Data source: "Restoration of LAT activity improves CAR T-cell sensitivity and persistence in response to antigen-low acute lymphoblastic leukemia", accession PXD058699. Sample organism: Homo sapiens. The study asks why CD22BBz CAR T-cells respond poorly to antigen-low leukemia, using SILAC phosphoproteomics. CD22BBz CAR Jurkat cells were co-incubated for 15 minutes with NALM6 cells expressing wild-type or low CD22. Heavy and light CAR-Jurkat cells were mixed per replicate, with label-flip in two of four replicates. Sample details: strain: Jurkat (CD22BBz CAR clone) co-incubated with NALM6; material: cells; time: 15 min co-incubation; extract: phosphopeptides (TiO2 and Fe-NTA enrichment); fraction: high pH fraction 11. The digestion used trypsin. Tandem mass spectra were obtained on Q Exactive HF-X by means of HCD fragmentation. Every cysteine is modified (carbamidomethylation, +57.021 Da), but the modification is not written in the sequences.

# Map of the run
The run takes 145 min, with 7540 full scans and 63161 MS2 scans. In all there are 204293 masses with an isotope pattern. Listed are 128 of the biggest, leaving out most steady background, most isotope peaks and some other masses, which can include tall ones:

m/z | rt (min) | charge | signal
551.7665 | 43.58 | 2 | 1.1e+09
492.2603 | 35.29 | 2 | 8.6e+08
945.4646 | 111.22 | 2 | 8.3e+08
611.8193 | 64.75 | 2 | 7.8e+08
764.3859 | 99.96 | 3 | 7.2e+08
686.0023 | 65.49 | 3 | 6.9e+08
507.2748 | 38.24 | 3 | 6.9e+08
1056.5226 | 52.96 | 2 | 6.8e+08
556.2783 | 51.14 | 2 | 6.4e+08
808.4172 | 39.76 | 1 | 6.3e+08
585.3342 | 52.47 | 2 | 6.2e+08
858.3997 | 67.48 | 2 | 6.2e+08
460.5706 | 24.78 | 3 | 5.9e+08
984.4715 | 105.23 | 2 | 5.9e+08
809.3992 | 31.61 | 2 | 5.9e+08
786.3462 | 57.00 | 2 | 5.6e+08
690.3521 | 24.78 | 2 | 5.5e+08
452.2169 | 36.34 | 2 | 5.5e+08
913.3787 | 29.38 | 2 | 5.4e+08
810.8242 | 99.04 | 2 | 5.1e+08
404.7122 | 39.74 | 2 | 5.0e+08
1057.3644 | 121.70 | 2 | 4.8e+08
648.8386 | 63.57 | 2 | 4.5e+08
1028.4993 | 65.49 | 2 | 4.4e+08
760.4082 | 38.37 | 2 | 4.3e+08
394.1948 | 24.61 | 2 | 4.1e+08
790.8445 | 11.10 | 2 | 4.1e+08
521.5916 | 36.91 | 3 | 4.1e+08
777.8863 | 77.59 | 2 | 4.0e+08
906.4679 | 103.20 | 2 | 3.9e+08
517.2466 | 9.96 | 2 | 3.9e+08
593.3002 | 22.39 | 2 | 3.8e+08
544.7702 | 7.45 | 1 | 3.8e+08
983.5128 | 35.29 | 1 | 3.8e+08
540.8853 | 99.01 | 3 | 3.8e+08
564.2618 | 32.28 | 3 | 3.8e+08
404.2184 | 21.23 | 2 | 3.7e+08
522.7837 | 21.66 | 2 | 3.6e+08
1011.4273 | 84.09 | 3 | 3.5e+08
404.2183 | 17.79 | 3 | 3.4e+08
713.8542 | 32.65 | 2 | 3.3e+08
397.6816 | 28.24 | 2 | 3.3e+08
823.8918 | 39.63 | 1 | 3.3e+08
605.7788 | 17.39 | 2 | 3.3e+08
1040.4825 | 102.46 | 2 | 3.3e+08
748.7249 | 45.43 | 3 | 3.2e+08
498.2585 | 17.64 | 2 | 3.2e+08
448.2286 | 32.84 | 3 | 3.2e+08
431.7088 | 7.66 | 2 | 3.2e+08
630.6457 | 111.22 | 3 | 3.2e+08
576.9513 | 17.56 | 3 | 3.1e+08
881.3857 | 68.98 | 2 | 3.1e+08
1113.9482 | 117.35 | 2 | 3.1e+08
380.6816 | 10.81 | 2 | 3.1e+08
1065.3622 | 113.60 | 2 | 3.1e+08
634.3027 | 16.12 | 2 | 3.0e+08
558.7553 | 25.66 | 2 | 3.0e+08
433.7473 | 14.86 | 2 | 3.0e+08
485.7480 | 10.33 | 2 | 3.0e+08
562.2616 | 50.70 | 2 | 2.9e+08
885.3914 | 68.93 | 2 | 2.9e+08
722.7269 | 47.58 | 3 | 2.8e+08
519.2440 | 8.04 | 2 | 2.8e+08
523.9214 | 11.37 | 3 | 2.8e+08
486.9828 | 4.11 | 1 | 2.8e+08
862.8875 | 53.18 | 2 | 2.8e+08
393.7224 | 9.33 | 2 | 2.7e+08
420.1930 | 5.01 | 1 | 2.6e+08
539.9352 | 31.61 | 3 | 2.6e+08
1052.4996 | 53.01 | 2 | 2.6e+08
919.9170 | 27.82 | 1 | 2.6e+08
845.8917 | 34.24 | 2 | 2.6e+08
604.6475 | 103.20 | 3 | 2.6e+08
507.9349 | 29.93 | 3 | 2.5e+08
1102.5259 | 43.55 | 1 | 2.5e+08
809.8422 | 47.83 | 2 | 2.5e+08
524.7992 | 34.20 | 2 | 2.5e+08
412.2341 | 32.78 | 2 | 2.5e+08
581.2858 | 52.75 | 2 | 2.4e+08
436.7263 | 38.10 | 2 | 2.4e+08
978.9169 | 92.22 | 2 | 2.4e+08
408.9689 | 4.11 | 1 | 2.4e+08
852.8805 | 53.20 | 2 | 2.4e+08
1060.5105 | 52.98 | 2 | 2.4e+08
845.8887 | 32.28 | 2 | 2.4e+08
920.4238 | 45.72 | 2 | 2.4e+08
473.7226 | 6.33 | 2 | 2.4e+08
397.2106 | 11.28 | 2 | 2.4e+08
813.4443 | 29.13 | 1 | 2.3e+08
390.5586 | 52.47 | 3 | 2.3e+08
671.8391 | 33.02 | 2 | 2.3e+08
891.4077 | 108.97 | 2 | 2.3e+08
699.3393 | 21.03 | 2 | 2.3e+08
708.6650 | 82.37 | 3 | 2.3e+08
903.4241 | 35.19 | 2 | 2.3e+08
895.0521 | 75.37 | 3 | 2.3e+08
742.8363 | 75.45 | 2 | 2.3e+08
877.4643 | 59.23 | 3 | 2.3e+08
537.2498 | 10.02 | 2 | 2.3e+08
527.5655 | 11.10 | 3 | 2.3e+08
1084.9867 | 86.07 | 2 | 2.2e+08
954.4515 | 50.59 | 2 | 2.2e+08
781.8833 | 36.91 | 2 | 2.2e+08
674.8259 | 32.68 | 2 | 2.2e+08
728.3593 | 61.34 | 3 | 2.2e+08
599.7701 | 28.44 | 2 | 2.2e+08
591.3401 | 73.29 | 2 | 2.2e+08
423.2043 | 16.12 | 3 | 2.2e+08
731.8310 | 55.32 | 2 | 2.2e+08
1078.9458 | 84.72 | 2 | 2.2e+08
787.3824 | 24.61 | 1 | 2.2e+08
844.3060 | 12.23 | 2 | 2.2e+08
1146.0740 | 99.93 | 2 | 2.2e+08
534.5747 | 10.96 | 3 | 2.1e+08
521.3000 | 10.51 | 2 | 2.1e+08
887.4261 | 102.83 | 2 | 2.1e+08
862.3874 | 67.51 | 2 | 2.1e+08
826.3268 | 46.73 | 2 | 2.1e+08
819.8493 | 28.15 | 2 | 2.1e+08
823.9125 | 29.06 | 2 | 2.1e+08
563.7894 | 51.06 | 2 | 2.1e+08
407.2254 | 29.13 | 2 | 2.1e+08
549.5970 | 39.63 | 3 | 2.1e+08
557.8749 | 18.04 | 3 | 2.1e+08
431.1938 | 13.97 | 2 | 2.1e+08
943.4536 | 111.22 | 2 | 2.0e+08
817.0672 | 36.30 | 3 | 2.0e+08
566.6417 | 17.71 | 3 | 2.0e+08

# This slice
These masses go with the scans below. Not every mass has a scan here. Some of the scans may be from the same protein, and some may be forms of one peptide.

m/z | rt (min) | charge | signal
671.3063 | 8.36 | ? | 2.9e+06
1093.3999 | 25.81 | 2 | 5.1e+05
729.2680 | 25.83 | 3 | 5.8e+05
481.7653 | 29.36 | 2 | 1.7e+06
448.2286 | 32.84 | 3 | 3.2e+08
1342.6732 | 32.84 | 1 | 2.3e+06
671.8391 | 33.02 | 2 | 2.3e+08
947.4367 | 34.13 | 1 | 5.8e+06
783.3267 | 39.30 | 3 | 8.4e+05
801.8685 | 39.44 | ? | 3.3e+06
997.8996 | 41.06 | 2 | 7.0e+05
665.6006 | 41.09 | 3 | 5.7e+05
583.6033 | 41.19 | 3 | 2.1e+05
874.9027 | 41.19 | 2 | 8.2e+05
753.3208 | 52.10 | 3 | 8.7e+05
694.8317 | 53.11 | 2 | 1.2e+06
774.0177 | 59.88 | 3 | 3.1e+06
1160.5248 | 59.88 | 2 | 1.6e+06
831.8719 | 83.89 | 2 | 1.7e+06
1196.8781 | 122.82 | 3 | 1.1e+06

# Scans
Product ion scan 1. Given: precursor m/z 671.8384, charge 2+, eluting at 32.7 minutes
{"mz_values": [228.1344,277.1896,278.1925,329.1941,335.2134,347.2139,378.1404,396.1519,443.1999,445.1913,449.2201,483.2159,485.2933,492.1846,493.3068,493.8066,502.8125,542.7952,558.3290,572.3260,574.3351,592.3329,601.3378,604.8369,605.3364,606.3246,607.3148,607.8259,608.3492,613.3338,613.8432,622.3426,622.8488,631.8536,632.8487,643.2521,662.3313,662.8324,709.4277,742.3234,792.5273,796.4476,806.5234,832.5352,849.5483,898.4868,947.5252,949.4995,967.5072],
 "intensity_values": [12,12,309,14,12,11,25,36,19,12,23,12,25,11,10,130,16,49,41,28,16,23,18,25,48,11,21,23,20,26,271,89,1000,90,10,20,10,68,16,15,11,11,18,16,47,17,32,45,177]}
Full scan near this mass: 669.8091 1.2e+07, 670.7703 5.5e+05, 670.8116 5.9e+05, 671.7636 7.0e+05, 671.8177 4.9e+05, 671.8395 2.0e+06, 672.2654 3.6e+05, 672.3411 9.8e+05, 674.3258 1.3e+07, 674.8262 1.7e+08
Annotation: 278.1925 = y2, 445.1913 = y3, 607.3148 = y4, 947.5252 = y8, 542.7952 = y9^2, 396.1519 = b3, 898.4868 = b8, 347.2139 = y3-H3PO4, 792.5273 = y7-H3PO4, 849.5483 = y8-H3PO4, 493.8066 = y9-H3PO4^2, 558.3290 = y10-H3PO4^2, 378.1404 = b3-H2O, 492.1846 = b5-H2O, 967.5072 = b9-H3PO4, 622.8488 = p-H3PO4^2, 662.8324 = p-H2O^2, 228.1344 = int GGL
Sequence: EEHGGLIR[+6.0201]S[+79.9663]PR[+6.0201] (confidence 99%)

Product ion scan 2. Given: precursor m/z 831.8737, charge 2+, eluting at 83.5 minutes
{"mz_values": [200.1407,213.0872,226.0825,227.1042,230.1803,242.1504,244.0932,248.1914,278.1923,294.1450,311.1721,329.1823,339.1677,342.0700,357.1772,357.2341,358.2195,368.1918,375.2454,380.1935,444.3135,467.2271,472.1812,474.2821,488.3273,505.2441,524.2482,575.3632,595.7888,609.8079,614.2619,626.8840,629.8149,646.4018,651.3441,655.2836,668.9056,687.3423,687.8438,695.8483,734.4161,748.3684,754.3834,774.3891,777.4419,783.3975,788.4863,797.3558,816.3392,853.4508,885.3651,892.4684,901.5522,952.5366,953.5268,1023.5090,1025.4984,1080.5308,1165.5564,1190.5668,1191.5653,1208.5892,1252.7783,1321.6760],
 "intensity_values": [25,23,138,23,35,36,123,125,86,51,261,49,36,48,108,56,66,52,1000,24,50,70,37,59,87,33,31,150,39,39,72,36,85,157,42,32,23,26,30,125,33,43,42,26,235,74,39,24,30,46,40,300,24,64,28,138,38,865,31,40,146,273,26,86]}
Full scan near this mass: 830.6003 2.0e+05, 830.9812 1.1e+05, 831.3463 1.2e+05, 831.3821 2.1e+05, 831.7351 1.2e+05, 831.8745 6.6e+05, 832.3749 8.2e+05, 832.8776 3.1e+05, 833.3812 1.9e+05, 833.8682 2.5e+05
Annotation: 278.1923 = y2, 375.2454 = y3, 488.3273 = y4, 575.3632 = y5, 646.4018 = y6, 777.4419 = y7, 892.4684 = y8, 1023.5090 = y9, 1080.5308 = y10, 1208.5892 = y11, 1321.6760 = y12, 342.0700 = b3, 357.2341 = y3-H2O, 358.2195 = y3-NH3, 1191.5653 = y11-NH3, 595.7888 = y11-H2O^2, 695.8483 = y13-H3PO4^2, 244.0932 = b3-H3PO4, 357.1772 = b4-H3PO4, 242.1504 = int LQ
Sequence: SSS[+79.9663]LQGMDMASLPPR[+6.0201] (confidence 50%); or SS[+79.9663]SLQGMDMASLPPR[+6.0201] (confidence 25%); or S[+79.9663]SSLQGMDMASLPPR[+6.0201] (confidence 20%)
The site of the modification is ambiguous.

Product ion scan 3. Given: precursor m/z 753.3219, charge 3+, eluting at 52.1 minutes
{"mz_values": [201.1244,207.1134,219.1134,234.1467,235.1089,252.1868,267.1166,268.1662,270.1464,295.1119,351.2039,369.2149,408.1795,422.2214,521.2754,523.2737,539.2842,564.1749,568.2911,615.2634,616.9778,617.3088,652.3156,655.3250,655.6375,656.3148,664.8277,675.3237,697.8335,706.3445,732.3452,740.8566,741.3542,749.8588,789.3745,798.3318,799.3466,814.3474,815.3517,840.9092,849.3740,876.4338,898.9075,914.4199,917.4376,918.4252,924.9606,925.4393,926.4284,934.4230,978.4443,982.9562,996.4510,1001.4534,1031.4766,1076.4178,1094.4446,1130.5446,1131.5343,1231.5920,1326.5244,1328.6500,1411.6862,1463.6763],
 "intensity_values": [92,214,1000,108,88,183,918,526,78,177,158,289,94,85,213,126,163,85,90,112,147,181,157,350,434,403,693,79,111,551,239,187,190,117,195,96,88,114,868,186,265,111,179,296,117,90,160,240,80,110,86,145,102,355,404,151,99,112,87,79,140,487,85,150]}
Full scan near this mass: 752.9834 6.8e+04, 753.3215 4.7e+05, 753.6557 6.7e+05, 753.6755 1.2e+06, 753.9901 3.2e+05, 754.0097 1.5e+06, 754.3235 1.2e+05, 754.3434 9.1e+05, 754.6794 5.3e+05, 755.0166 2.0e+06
Annotation: 252.1868 = y2, 568.2911 = y5, 655.3250 = y6, 815.3517 = y7, 408.1795 = y7^2, 914.4199 = y8, 1001.4534 = y9, 235.1089 = b2, 1094.4446 = b11, 219.1134 = y4-NH3^2, 798.3318 = y7-NH3, 996.4510 = b11-H3PO4, 1076.4178 = b11-H2O, 1326.5244 = b13-H2O, 207.1134 = a2
Sequence: AYS[+79.9663]PLHGGSGSYSVCSNSDTK[+4.0251] (confidence 70%); or AYSPLHGGS[+79.9663]GSYSVCSNSDTK[+4.0251] (confidence 20%)
The site of the modification is ambiguous.

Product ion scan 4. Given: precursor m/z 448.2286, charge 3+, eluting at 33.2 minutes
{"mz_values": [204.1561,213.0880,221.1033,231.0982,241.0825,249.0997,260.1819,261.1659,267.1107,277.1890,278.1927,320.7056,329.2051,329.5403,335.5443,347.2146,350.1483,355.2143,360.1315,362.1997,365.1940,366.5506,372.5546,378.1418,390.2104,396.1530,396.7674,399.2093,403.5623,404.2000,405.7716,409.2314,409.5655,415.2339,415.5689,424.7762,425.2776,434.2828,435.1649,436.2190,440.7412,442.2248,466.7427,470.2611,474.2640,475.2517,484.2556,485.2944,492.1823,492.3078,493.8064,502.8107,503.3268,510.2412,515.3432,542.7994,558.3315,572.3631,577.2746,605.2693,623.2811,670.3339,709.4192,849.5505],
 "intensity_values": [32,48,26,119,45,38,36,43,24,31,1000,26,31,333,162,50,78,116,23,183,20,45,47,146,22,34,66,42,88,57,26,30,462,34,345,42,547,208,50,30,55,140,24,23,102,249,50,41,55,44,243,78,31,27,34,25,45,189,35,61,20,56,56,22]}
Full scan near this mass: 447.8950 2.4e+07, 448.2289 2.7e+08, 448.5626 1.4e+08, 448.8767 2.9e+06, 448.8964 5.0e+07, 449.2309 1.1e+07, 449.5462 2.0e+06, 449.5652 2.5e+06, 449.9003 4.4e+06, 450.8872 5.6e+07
Same neutral mass as scan 1, at another charge and at about the same time. Shared peaks include that scan's b3, y2 and y9^2.
Annotation: 278.1927 = y2, 474.2640 = y8^2, 542.7994 = y9^2, 362.1997 = y9^3, 396.1530 = b3, 623.2811 = b6, 260.1819 = y2-H2O, 261.1659 = y2-NH3, 347.2146 = y3-H3PO4, 396.7674 = y7-H3PO4^2, 849.5505 = y8-H3PO4, 425.2776 = y8-H3PO4^2, 493.8064 = y9-H3PO4^2, 558.3315 = y10-H3PO4^2, 241.0825 = b2-H2O, 378.1418 = b3-H2O, 435.1649 = b4-H2O, 492.1823 = b5-H2O, 605.2693 = b6-H2O, 440.7412 = b8-H2O^2, 484.2556 = b9-H3PO4^2, 231.0982 = a2, 415.5689 = p-H3PO4^3, 442.2248 = p-H2O^3, 249.0997 = int EH-H2O, 267.1107 = int EH, 365.1940 = int HGGL
Sequence: EEHGGLIR[+6.0201]S[+79.9663]PR[+6.0201] (confidence 99%)

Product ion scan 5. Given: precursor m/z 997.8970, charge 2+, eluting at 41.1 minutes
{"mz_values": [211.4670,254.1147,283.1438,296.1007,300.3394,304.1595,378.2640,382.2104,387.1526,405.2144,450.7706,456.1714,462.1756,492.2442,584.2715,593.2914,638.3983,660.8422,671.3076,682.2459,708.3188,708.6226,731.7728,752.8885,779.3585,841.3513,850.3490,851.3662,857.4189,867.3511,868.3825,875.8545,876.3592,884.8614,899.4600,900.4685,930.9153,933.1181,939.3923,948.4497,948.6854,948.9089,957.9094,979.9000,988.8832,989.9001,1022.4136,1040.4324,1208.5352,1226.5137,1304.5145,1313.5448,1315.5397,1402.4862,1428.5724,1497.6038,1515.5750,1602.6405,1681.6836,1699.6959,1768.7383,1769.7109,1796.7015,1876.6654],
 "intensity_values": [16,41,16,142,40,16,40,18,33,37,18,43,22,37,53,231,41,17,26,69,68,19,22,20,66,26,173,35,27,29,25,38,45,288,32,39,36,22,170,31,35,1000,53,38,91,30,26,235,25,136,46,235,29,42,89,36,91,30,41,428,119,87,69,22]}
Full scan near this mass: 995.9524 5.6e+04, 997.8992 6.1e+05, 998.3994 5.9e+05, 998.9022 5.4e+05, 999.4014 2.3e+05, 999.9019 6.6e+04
Annotation: 304.1595 = y2, 405.2144 = y3, 492.2442 = y4, 593.2914 = y5, 708.3188 = y6, 779.3585 = y7, 939.3923 = y8, 1040.4324 = y9, 1226.5137 = y10, 1313.5448 = y11, 1428.5724 = y12, 1602.6405 = y14, 1699.6959 = y15, 850.3490 = y15^2, 296.1007 = b2, 682.2459 = b6, 1402.4862 = b12, 1022.4136 = y9-H2O, 1497.6038 = y13-H2O, 1681.6836 = y15-H2O, 841.3513 = y15-H2O^2, 884.8614 = y16-H3PO4^2, 382.2104 = b4-H3PO4, 462.1756 = b4-H2O, 584.2715 = b6-H3PO4, 671.3076 = b7-H3PO4, 1304.5145 = b12-H3PO4, 948.9089 = p-H3PO4^2, 988.8832 = p-H2O^2, 387.1526 = int PSSD
Sequence: KS[+79.9663]PSSDSWTCADTSTER (confidence 99%)

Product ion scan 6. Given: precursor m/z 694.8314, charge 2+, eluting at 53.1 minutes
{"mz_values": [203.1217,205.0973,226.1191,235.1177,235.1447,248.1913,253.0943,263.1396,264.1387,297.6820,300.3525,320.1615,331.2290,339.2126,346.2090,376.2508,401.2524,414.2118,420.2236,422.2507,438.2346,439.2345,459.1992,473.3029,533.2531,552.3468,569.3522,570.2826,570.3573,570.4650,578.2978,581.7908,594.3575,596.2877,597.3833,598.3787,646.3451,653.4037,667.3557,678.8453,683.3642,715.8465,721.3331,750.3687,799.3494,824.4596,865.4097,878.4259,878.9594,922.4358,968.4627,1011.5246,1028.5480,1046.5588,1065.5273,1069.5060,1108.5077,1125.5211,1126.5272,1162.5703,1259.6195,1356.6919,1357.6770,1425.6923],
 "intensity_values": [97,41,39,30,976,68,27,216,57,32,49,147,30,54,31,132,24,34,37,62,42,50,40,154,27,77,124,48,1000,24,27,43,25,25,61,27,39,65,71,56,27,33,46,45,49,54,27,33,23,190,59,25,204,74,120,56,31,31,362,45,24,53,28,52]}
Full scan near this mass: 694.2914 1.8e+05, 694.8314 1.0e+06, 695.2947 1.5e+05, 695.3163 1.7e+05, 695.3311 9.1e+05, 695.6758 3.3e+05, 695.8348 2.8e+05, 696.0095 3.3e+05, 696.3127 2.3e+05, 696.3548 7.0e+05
Annotation: 376.2508 = y3, 473.3029 = y4, 570.3573 = y5, 865.4097 = y7, 922.4358 = y8, 1069.5060 = y9, 1126.5272 = y10, 263.1396 = b2, 320.1615 = b3, 824.4596 = y8-H3PO4, 1028.5480 = y10-H3PO4, 1108.5077 = y10-H2O, 721.3331 = b7-H3PO4, 235.1447 = a2, 205.0973 = int GF, 226.1191 = int PQ, 420.2236 = int PPPQ
Sequence: YVGFGNT[+79.9663]PPPQK[+4.0251] (confidence 99%)

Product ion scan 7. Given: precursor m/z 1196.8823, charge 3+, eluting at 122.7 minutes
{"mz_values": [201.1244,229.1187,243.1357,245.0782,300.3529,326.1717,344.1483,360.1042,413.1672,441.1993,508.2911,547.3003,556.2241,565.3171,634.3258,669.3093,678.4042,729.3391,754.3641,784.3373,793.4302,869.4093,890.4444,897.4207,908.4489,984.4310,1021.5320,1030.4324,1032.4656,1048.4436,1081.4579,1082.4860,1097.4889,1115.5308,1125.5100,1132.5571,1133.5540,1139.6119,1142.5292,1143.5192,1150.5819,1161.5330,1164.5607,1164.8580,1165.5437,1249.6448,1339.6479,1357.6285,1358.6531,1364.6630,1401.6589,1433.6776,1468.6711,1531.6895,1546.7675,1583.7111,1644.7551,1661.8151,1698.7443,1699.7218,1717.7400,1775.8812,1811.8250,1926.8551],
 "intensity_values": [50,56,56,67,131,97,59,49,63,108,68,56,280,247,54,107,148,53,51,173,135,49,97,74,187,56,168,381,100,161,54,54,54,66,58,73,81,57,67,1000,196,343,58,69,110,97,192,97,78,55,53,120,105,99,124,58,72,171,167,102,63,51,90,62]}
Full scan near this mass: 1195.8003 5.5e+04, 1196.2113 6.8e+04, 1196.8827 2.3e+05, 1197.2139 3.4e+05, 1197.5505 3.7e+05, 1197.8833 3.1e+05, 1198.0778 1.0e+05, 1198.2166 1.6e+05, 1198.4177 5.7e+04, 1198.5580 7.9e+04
Annotation: 508.2911 = y4, 565.3171 = y5, 678.4042 = y6, 793.4302 = y7, 908.4489 = y8, 1021.5320 = y9, 1150.5819 = y10, 1249.6448 = y11, 1364.6630 = y12, 1531.6895 = y13, 1644.7551 = y14, 1048.4436 = b9, 1161.5330 = b10, 1357.6285 = b12, 243.1357 = y2-H2O, 547.3003 = y5-H2O, 890.4444 = y8-H2O, 1132.5571 = y10-H2O, 1133.5540 = y10-NH3, 1433.6776 = y13-H3PO4, 1546.7675 = y14-H3PO4, 1661.8151 = y15-H3PO4, 1165.5437 = y21-H3PO4^2, 729.3391 = b6-H2O, 1030.4324 = b9-H2O, 1143.5192 = b10-H2O, 1339.6479 = b12-H2O, 1468.6711 = b13-H2O, 1583.7111 = b14-H2O, 1698.7443 = b15-H2O, 1699.7218 = b15-NH3, 1811.8250 = b16-H2O, 1926.8551 = b17-H2O, 201.1244 = int VE-CO, 229.1187 = int VE, 245.0782 = int ED, 326.1717 = int PVE, 344.1483 = int VED, 360.1042 = int EDD, 441.1993 = int PVED, 556.2241 = int PVEDD, 669.3093 = int PVEDDI
Sequence: EPWDGR[+6.0201]DGELPVEDDIDLS[+79.9663]DVELDDLGK[+4.0251]DEL (confidence 90%)

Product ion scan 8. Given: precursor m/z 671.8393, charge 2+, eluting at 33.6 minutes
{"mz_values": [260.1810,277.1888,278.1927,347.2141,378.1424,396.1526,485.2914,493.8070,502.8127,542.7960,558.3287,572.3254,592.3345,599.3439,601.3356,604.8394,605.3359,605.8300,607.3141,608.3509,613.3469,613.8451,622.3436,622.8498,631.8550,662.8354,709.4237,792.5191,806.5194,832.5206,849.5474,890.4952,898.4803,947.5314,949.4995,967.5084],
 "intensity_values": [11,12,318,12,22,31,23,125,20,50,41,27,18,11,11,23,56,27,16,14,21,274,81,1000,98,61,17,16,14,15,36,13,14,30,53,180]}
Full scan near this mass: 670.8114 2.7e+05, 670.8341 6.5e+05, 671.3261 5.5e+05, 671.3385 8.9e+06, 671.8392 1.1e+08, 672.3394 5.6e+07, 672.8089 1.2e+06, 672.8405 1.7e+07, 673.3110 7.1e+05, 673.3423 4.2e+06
The same neutral mass as scan 4, at another charge and at about the same time. Recurring here: that scan's b3, y2 and y9^2.
Annotation: 278.1927 = y2, 607.3141 = y4, 890.4952 = y7, 947.5314 = y8, 542.7960 = y9^2, 396.1526 = b3, 898.4803 = b8, 260.1810 = y2-H2O, 347.2141 = y3-H3PO4, 792.5191 = y7-H3PO4, 849.5474 = y8-H3PO4, 493.8070 = y9-H3PO4^2, 558.3287 = y10-H3PO4^2, 378.1424 = b3-H2O, 967.5084 = b9-H3PO4, 622.8498 = p-H3PO4^2, 662.8354 = p-H2O^2
Sequence: EEHGGLIR[+6.0201]S[+79.9663]PR[+6.0201] (confidence 99%)

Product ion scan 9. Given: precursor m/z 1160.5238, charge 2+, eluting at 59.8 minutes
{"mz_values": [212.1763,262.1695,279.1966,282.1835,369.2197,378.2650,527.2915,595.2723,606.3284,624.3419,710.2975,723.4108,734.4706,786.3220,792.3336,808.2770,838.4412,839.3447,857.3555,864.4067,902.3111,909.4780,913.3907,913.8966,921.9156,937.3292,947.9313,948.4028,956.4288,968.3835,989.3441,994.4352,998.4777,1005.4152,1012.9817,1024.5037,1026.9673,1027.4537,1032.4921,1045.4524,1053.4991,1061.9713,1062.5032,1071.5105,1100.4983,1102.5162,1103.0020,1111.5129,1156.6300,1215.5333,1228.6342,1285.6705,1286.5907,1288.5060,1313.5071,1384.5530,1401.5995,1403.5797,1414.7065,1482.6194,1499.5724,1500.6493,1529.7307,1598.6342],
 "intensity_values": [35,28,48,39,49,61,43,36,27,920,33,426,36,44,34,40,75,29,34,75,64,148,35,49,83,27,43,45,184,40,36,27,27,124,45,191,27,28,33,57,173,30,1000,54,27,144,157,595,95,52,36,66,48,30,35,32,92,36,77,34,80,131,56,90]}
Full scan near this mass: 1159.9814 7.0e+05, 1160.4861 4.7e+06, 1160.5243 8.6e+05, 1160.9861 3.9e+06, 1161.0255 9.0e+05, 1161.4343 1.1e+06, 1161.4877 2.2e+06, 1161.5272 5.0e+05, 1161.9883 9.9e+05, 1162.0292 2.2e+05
Annotation: 279.1966 = y2, 378.2650 = y3, 734.4706 = y7, 1228.6342 = y11, 262.1695 = y2-NH3, 1032.4921 = y19-H2O^2, 994.4352 = b10-H3PO4, 1111.5129 = p-H3PO4^2
Sequence: T[+79.9663]GSTSSK[+4.0251]EDDYESDAATIVQK[+4.0251] (confidence 20%); or TGSTSSK[+4.0251]EDDYES[+79.9663]DAATIVQK[+4.0251] (confidence 10%); or TGSTSS[+79.9663]K[+4.0251]EDDYESDAATIVQK[+4.0251] (confidence 10%); or TGSTS[+79.9663]SK[+4.0251]EDDYESDAATIVQK[+4.0251] (confidence 5%)
The site of the modification is ambiguous.

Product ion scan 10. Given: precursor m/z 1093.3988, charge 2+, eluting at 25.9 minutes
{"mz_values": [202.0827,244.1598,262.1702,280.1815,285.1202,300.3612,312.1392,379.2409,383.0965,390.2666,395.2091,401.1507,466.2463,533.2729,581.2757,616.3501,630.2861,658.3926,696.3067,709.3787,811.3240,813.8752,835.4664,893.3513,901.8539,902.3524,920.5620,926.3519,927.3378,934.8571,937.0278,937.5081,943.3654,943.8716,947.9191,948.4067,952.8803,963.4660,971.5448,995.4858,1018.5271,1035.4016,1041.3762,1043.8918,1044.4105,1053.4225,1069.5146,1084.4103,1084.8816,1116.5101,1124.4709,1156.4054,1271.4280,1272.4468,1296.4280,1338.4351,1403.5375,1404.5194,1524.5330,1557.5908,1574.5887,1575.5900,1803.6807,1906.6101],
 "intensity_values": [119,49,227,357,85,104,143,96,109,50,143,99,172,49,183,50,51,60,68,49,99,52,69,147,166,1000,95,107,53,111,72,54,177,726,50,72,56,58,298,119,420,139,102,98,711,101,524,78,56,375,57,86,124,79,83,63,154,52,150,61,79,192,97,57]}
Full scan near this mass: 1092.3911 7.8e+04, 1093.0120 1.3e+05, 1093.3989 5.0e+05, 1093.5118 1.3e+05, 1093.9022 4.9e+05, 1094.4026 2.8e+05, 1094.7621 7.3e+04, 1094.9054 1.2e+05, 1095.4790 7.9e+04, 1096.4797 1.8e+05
Annotation: 280.1815 = y2, 395.2091 = y3, 466.2463 = y4, 581.2757 = y5, 696.3067 = y6, 811.3240 = y7, 926.3519 = y8, 1041.3762 = y9, 1156.4054 = y10, 1271.4280 = y11, 1403.5375 = y12, 1575.5900 = y14, 1803.6807 = y16, 902.3524 = y16^2, 202.0827 = b2, 383.0965 = b3, 1906.6101 = b17, 262.1702 = y2-H2O, 1557.5908 = y14-H2O, 893.3513 = y16-H2O^2, 943.8716 = y17-H3PO4^2, 285.1202 = b3-H3PO4, 1044.4105 = p-H3PO4^2, 1084.4103 = p-H2O^2, 1084.8816 = p-NH3^2, 401.1507 = int PMGD, 533.2729 = int PMGDK[+4.0251]
Sequence: SNT[+79.9663]PMGDK[+4.0251]DDDDDDDADEK[+4.0251] (confidence 90%); or S[+79.9663]NTPMGDK[+4.0251]DDDDDDDADEK[+4.0251] (confidence 10%)
The site of the modification is ambiguous.

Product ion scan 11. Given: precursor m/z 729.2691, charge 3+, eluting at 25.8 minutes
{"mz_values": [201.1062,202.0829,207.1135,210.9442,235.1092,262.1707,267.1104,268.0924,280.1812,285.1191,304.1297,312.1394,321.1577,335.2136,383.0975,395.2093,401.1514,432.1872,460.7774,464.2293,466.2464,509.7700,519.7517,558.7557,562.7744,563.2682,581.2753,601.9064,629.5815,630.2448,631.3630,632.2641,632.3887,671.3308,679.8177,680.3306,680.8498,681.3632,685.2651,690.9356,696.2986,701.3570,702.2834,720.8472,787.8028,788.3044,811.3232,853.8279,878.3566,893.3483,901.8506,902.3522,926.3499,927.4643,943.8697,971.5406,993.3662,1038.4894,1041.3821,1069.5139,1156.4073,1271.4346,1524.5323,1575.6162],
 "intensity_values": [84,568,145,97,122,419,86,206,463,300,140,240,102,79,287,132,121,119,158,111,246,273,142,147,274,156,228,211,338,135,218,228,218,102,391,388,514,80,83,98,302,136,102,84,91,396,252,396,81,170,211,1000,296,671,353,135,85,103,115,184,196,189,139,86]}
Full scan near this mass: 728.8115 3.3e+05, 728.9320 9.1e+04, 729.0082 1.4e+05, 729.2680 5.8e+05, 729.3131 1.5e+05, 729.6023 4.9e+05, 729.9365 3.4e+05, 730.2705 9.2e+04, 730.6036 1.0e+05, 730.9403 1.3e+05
The same neutral mass as scan 10, in a different charge state and at about the same time. Recurring here: scan 10's y6, y7, y8, y9, y10, y11, y14 and y16^2.
Annotation: 280.1812 = y2, 395.2093 = y3, 466.2464 = y4, 581.2753 = y5, 696.2986 = y6, 811.3232 = y7, 926.3499 = y8, 1041.3821 = y9, 1156.4073 = y10, 1271.4346 = y11, 702.2834 = y12^2, 1575.6162 = y14, 788.3044 = y14^2, 853.8279 = y15^2, 902.3522 = y16^2, 601.9064 = y16^3, 202.0829 = b2, 383.0975 = b3, 262.1707 = y2-H2O, 563.2682 = y5-H2O, 893.3483 = y16-H2O^2, 943.8697 = y17-H3PO4^2, 285.1191 = b3-H3PO4, 685.2651 = b7-H3PO4, 401.1514 = int PMGD
Sequence: SNT[+79.9663]PMGDK[+4.0251]DDDDDDDADEK[+4.0251] (confidence 98%)

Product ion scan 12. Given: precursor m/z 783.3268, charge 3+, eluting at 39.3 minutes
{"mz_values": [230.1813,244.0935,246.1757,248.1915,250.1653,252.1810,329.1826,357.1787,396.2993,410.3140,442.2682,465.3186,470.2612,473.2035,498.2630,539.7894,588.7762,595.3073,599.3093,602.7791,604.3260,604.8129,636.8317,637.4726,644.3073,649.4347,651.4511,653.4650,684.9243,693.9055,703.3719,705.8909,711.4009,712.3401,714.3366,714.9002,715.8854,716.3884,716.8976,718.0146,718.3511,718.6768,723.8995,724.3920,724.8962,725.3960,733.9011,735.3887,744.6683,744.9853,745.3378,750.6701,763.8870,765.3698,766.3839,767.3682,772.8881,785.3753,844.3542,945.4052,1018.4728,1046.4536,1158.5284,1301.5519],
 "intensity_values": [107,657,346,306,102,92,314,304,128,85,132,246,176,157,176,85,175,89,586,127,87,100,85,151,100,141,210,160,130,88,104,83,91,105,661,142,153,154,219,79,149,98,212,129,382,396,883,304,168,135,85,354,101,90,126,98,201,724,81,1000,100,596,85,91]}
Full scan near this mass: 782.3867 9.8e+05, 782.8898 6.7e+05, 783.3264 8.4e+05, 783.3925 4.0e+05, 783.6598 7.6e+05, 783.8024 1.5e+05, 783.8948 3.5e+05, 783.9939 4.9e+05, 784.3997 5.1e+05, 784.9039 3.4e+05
Annotation: 498.2630 = y4, 599.3093 = y5, 714.3366 = y6, 785.3753 = y7, 945.4052 = y8, 473.2035 = y8^2, 1046.4536 = y9, 396.2993 = b3, 767.3682 = y7-H2O, 1301.5519 = y11-H3PO4, 844.3542 = y15-H3PO4^2, 465.3186 = b4-H3PO4, 602.7791 = b10-H3PO4^2, 750.6701 = p-H3PO4^3
Sequence: TR[+6.0201]K[+4.0251]S[+79.9663]PSSDS[+79.9663]WTCADTSTER[+6.0201] (confidence 40%); or TR[+6.0201]K[+4.0251]S[+79.9663]PSS[+79.9663]DSWTCADTSTER[+6.0201] (confidence 30%); or TR[+6.0201]K[+4.0251]S[+79.9663]PS[+79.9663]SDSWTCADTSTER[+6.0201] (confidence 20%)
The site of the modification is ambiguous.

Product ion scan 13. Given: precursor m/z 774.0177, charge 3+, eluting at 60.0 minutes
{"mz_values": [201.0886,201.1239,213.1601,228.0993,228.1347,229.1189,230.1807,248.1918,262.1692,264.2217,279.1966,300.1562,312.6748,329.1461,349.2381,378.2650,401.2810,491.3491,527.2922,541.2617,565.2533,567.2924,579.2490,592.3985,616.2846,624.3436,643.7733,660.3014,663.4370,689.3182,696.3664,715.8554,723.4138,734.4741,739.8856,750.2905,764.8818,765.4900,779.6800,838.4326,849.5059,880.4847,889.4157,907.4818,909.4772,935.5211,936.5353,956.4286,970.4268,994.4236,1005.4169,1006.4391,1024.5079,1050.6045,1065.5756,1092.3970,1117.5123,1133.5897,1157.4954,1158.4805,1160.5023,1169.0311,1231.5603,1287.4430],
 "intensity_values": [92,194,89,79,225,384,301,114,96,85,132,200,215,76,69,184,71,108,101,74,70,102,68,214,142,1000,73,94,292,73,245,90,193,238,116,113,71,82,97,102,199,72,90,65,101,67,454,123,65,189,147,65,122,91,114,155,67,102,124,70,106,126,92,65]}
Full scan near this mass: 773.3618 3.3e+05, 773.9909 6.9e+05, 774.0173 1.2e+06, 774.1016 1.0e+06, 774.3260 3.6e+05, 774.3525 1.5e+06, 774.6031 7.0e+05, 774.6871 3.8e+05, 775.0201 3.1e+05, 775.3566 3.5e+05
Annotation: 279.1966 = y2, 378.2650 = y3, 491.3491 = y4, 592.3985 = y5, 663.4370 = y6, 734.4741 = y7, 849.5059 = y8, 936.5353 = y9, 1065.5756 = y10, 1092.3970 = b10, 262.1692 = y2-NH3, 228.0993 = b3-H3PO4, 329.1461 = b4-H3PO4, 994.4236 = b10-H3PO4, 1157.4954 = b11-H3PO4, 579.2490 = b11-H3PO4^2, 643.7733 = b12-H3PO4^2
Sequence: TGS[+79.9663]TSSK[+4.0251]EDDYESDAATIVQK[+4.0251] (confidence 40%); or T[+79.9663]GSTSSK[+4.0251]EDDYESDAATIVQK[+4.0251] (confidence 20%); or TGSTSS[+79.9663]K[+4.0251]EDDYESDAATIVQK[+4.0251] (confidence 15%); or TGSTS[+79.9663]SK[+4.0251]EDDYESDAATIVQK[+4.0251] (confidence 15%)
The site of the modification is ambiguous.

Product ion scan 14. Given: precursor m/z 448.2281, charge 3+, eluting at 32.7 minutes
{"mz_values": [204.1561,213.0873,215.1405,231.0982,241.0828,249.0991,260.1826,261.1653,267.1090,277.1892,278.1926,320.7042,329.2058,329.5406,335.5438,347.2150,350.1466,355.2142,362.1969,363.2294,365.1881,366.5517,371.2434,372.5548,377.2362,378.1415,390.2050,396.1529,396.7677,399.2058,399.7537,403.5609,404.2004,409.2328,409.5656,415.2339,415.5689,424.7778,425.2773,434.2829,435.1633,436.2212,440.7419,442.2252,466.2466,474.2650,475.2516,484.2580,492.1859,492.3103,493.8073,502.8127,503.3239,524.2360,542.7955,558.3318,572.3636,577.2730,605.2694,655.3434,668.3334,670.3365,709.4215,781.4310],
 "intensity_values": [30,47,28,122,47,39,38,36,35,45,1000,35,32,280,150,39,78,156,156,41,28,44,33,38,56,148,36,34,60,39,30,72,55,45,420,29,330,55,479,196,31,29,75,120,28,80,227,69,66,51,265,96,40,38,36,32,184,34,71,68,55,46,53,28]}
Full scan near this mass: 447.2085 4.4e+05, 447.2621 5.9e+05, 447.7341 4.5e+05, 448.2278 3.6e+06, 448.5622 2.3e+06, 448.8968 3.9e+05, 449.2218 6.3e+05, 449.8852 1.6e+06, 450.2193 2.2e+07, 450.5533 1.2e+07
The same neutral mass as scan 1, in a different charge state and at about the same time. Recurring here: scan 1's b3, y2 and y9^2.
Annotation: 278.1926 = y2, 474.2650 = y8^2, 542.7955 = y9^2, 362.1969 = y9^3, 396.1529 = b3, 260.1826 = y2-H2O, 261.1653 = y2-NH3, 347.2150 = y3-H3PO4, 396.7677 = y7-H3PO4^2, 425.2773 = y8-H3PO4^2, 493.8073 = y9-H3PO4^2, 558.3318 = y10-H3PO4^2, 241.0828 = b2-H2O, 378.1415 = b3-H2O, 435.1633 = b4-H2O, 492.1859 = b5-H2O, 605.2694 = b6-H2O, 440.7419 = b8-H2O^2, 484.2580 = b9-H3PO4^2, 524.2360 = b9-H2O^2, 231.0982 = a2, 415.5689 = p-H3PO4^3, 442.2252 = p-H2O^3, 249.0991 = int EH-H2O, 267.1090 = int EH
Sequence: EEHGGLIR[+6.0201]S[+79.9663]PR[+6.0201] (confidence 99%)

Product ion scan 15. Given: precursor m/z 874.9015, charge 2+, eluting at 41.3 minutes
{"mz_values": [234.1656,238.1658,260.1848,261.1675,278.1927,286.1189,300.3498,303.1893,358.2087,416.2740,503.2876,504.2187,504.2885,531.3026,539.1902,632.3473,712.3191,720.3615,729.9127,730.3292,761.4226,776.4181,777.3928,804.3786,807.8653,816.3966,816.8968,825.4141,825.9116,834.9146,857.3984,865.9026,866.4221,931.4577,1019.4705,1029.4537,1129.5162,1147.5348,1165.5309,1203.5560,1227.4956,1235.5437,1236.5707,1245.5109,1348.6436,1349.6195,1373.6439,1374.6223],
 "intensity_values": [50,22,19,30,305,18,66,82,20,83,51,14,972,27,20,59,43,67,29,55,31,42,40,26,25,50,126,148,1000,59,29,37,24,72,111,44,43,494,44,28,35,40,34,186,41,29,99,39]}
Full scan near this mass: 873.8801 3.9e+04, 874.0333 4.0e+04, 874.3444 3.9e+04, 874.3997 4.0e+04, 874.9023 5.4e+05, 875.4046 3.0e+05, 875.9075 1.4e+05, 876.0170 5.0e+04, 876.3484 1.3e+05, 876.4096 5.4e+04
Annotation: 278.1927 = y2, 504.2885 = y4, 720.3615 = y6, 1019.4705 = y9, 1235.5437 = y11, 1348.6436 = y12, 234.1656 = b2, 730.3292 = b6, 1029.4537 = b9, 1245.5109 = b11, 261.1675 = y2-NH3, 303.1893 = b3-H3PO4, 416.2740 = b4-H3PO4, 632.3473 = b6-H3PO4, 712.3191 = b6-H2O, 931.4577 = b9-H3PO4, 1147.5348 = b11-H3PO4, 1227.4956 = b11-H2O, 1373.6439 = b13-H3PO4, 825.9116 = p-H3PO4^2, 865.9026 = p-H2O^2
Sequence: R[+6.0201]AS[+79.9663]ISEPSDTDPEPR[+6.0201] (confidence 99%)

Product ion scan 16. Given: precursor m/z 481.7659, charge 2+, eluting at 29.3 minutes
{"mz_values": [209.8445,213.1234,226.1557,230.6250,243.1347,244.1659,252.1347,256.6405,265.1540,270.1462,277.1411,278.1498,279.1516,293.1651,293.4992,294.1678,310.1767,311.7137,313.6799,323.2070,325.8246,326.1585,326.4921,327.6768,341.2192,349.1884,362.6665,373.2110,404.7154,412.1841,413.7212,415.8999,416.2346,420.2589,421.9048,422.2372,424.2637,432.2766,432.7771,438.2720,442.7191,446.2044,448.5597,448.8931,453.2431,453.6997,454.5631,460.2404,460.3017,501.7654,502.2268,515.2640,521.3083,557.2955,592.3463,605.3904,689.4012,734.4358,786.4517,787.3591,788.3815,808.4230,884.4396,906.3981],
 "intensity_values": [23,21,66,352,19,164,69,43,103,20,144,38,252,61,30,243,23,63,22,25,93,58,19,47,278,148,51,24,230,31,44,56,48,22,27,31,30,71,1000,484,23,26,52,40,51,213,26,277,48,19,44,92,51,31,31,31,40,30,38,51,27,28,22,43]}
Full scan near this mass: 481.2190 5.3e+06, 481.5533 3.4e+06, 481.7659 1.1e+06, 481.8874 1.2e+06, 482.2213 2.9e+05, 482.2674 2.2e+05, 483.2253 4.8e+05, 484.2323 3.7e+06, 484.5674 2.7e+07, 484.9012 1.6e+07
Annotation: no assignments
Sequence: not identified

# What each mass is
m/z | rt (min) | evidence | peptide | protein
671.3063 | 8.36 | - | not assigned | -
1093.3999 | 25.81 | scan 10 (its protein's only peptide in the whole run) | SNT[+79.9663]PMGDK[+4.0251]DDDDDDDADEK[+4.0251] (site uncertain) | UBR4 (rests on one peptide)
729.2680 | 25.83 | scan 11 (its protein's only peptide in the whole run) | SNT[+79.9663]PMGDK[+4.0251]DDDDDDDADEK[+4.0251] | UBR4 (rests on one peptide)
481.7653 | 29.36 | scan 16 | not assigned | -
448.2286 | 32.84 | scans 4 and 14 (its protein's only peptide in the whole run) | EEHGGLIR[+6.0201]S[+79.9663]PR[+6.0201] | U2AF2 (rests on one peptide)
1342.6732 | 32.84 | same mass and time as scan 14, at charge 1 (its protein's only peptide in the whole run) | EEHGGLIR[+6.0201]S[+79.9663]PR[+6.0201] | U2AF2 (rests on one peptide)
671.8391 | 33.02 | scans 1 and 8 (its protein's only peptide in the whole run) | EEHGGLIR[+6.0201]S[+79.9663]PR[+6.0201] | U2AF2 (rests on one peptide)
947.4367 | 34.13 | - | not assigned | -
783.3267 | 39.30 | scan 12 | TR[+6.0201]K[+4.0251]S[+79.9663]PSSDS[+79.9663]WTCADTSTER[+6.0201] (site uncertain) | ARFGAP1
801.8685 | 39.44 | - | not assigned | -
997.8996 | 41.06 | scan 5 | KS[+79.9663]PSSDSWTCADTSTER | ARFGAP1
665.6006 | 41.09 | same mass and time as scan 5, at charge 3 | KS[+79.9663]PSSDSWTCADTSTER | ARFGAP1
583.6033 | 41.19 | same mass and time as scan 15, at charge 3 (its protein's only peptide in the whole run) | R[+6.0201]AS[+79.9663]ISEPSDTDPEPR[+6.0201] | STK11IP (rests on one peptide)
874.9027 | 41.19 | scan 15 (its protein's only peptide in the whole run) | R[+6.0201]AS[+79.9663]ISEPSDTDPEPR[+6.0201] | STK11IP (rests on one peptide)
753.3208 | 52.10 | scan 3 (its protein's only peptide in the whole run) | AYS[+79.9663]PLHGGSGSYSVCSNSDTK[+4.0251] (site uncertain) | SARAF (rests on one peptide)
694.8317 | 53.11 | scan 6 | YVGFGNT[+79.9663]PPPQK[+4.0251] | ARFGAP1
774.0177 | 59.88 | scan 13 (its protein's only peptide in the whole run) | TGS[+79.9663]TSSK[+4.0251]EDDYESDAATIVQK[+4.0251] (site uncertain) | UBR4 (rests on one peptide)
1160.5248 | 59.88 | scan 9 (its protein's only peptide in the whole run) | T[+79.9663]GSTSSK[+4.0251]EDDYESDAATIVQK[+4.0251] (only a guess) | UBR4, if the peptide is right (rests on one peptide)
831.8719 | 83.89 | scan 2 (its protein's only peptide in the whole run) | SSS[+79.9663]LQGMDMASLPPR[+6.0201] (site uncertain) | WDR33 (rests on one peptide)
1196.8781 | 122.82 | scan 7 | EPWDGR[+6.0201]DGELPVEDDIDLS[+79.9663]DVELDDLGK[+4.0251]DEL | PDIA6

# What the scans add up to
- Scans 5, 6 and 12: 3 peptides of ADP-ribosylation factor GTPase-activating protein 1 (ARFGAP1, Q8N6T3). These scans cover residues 183-194 and 340-358 of its 406 residues.
- Scans 10, 11 and 13: 2 peptides of E3 ubiquitin-protein ligase UBR4 (UBR4, Q5T4S7). These scans cover residues 360-380 and 2722-2740 of its 5183 residues. Scan 9 may belong here too.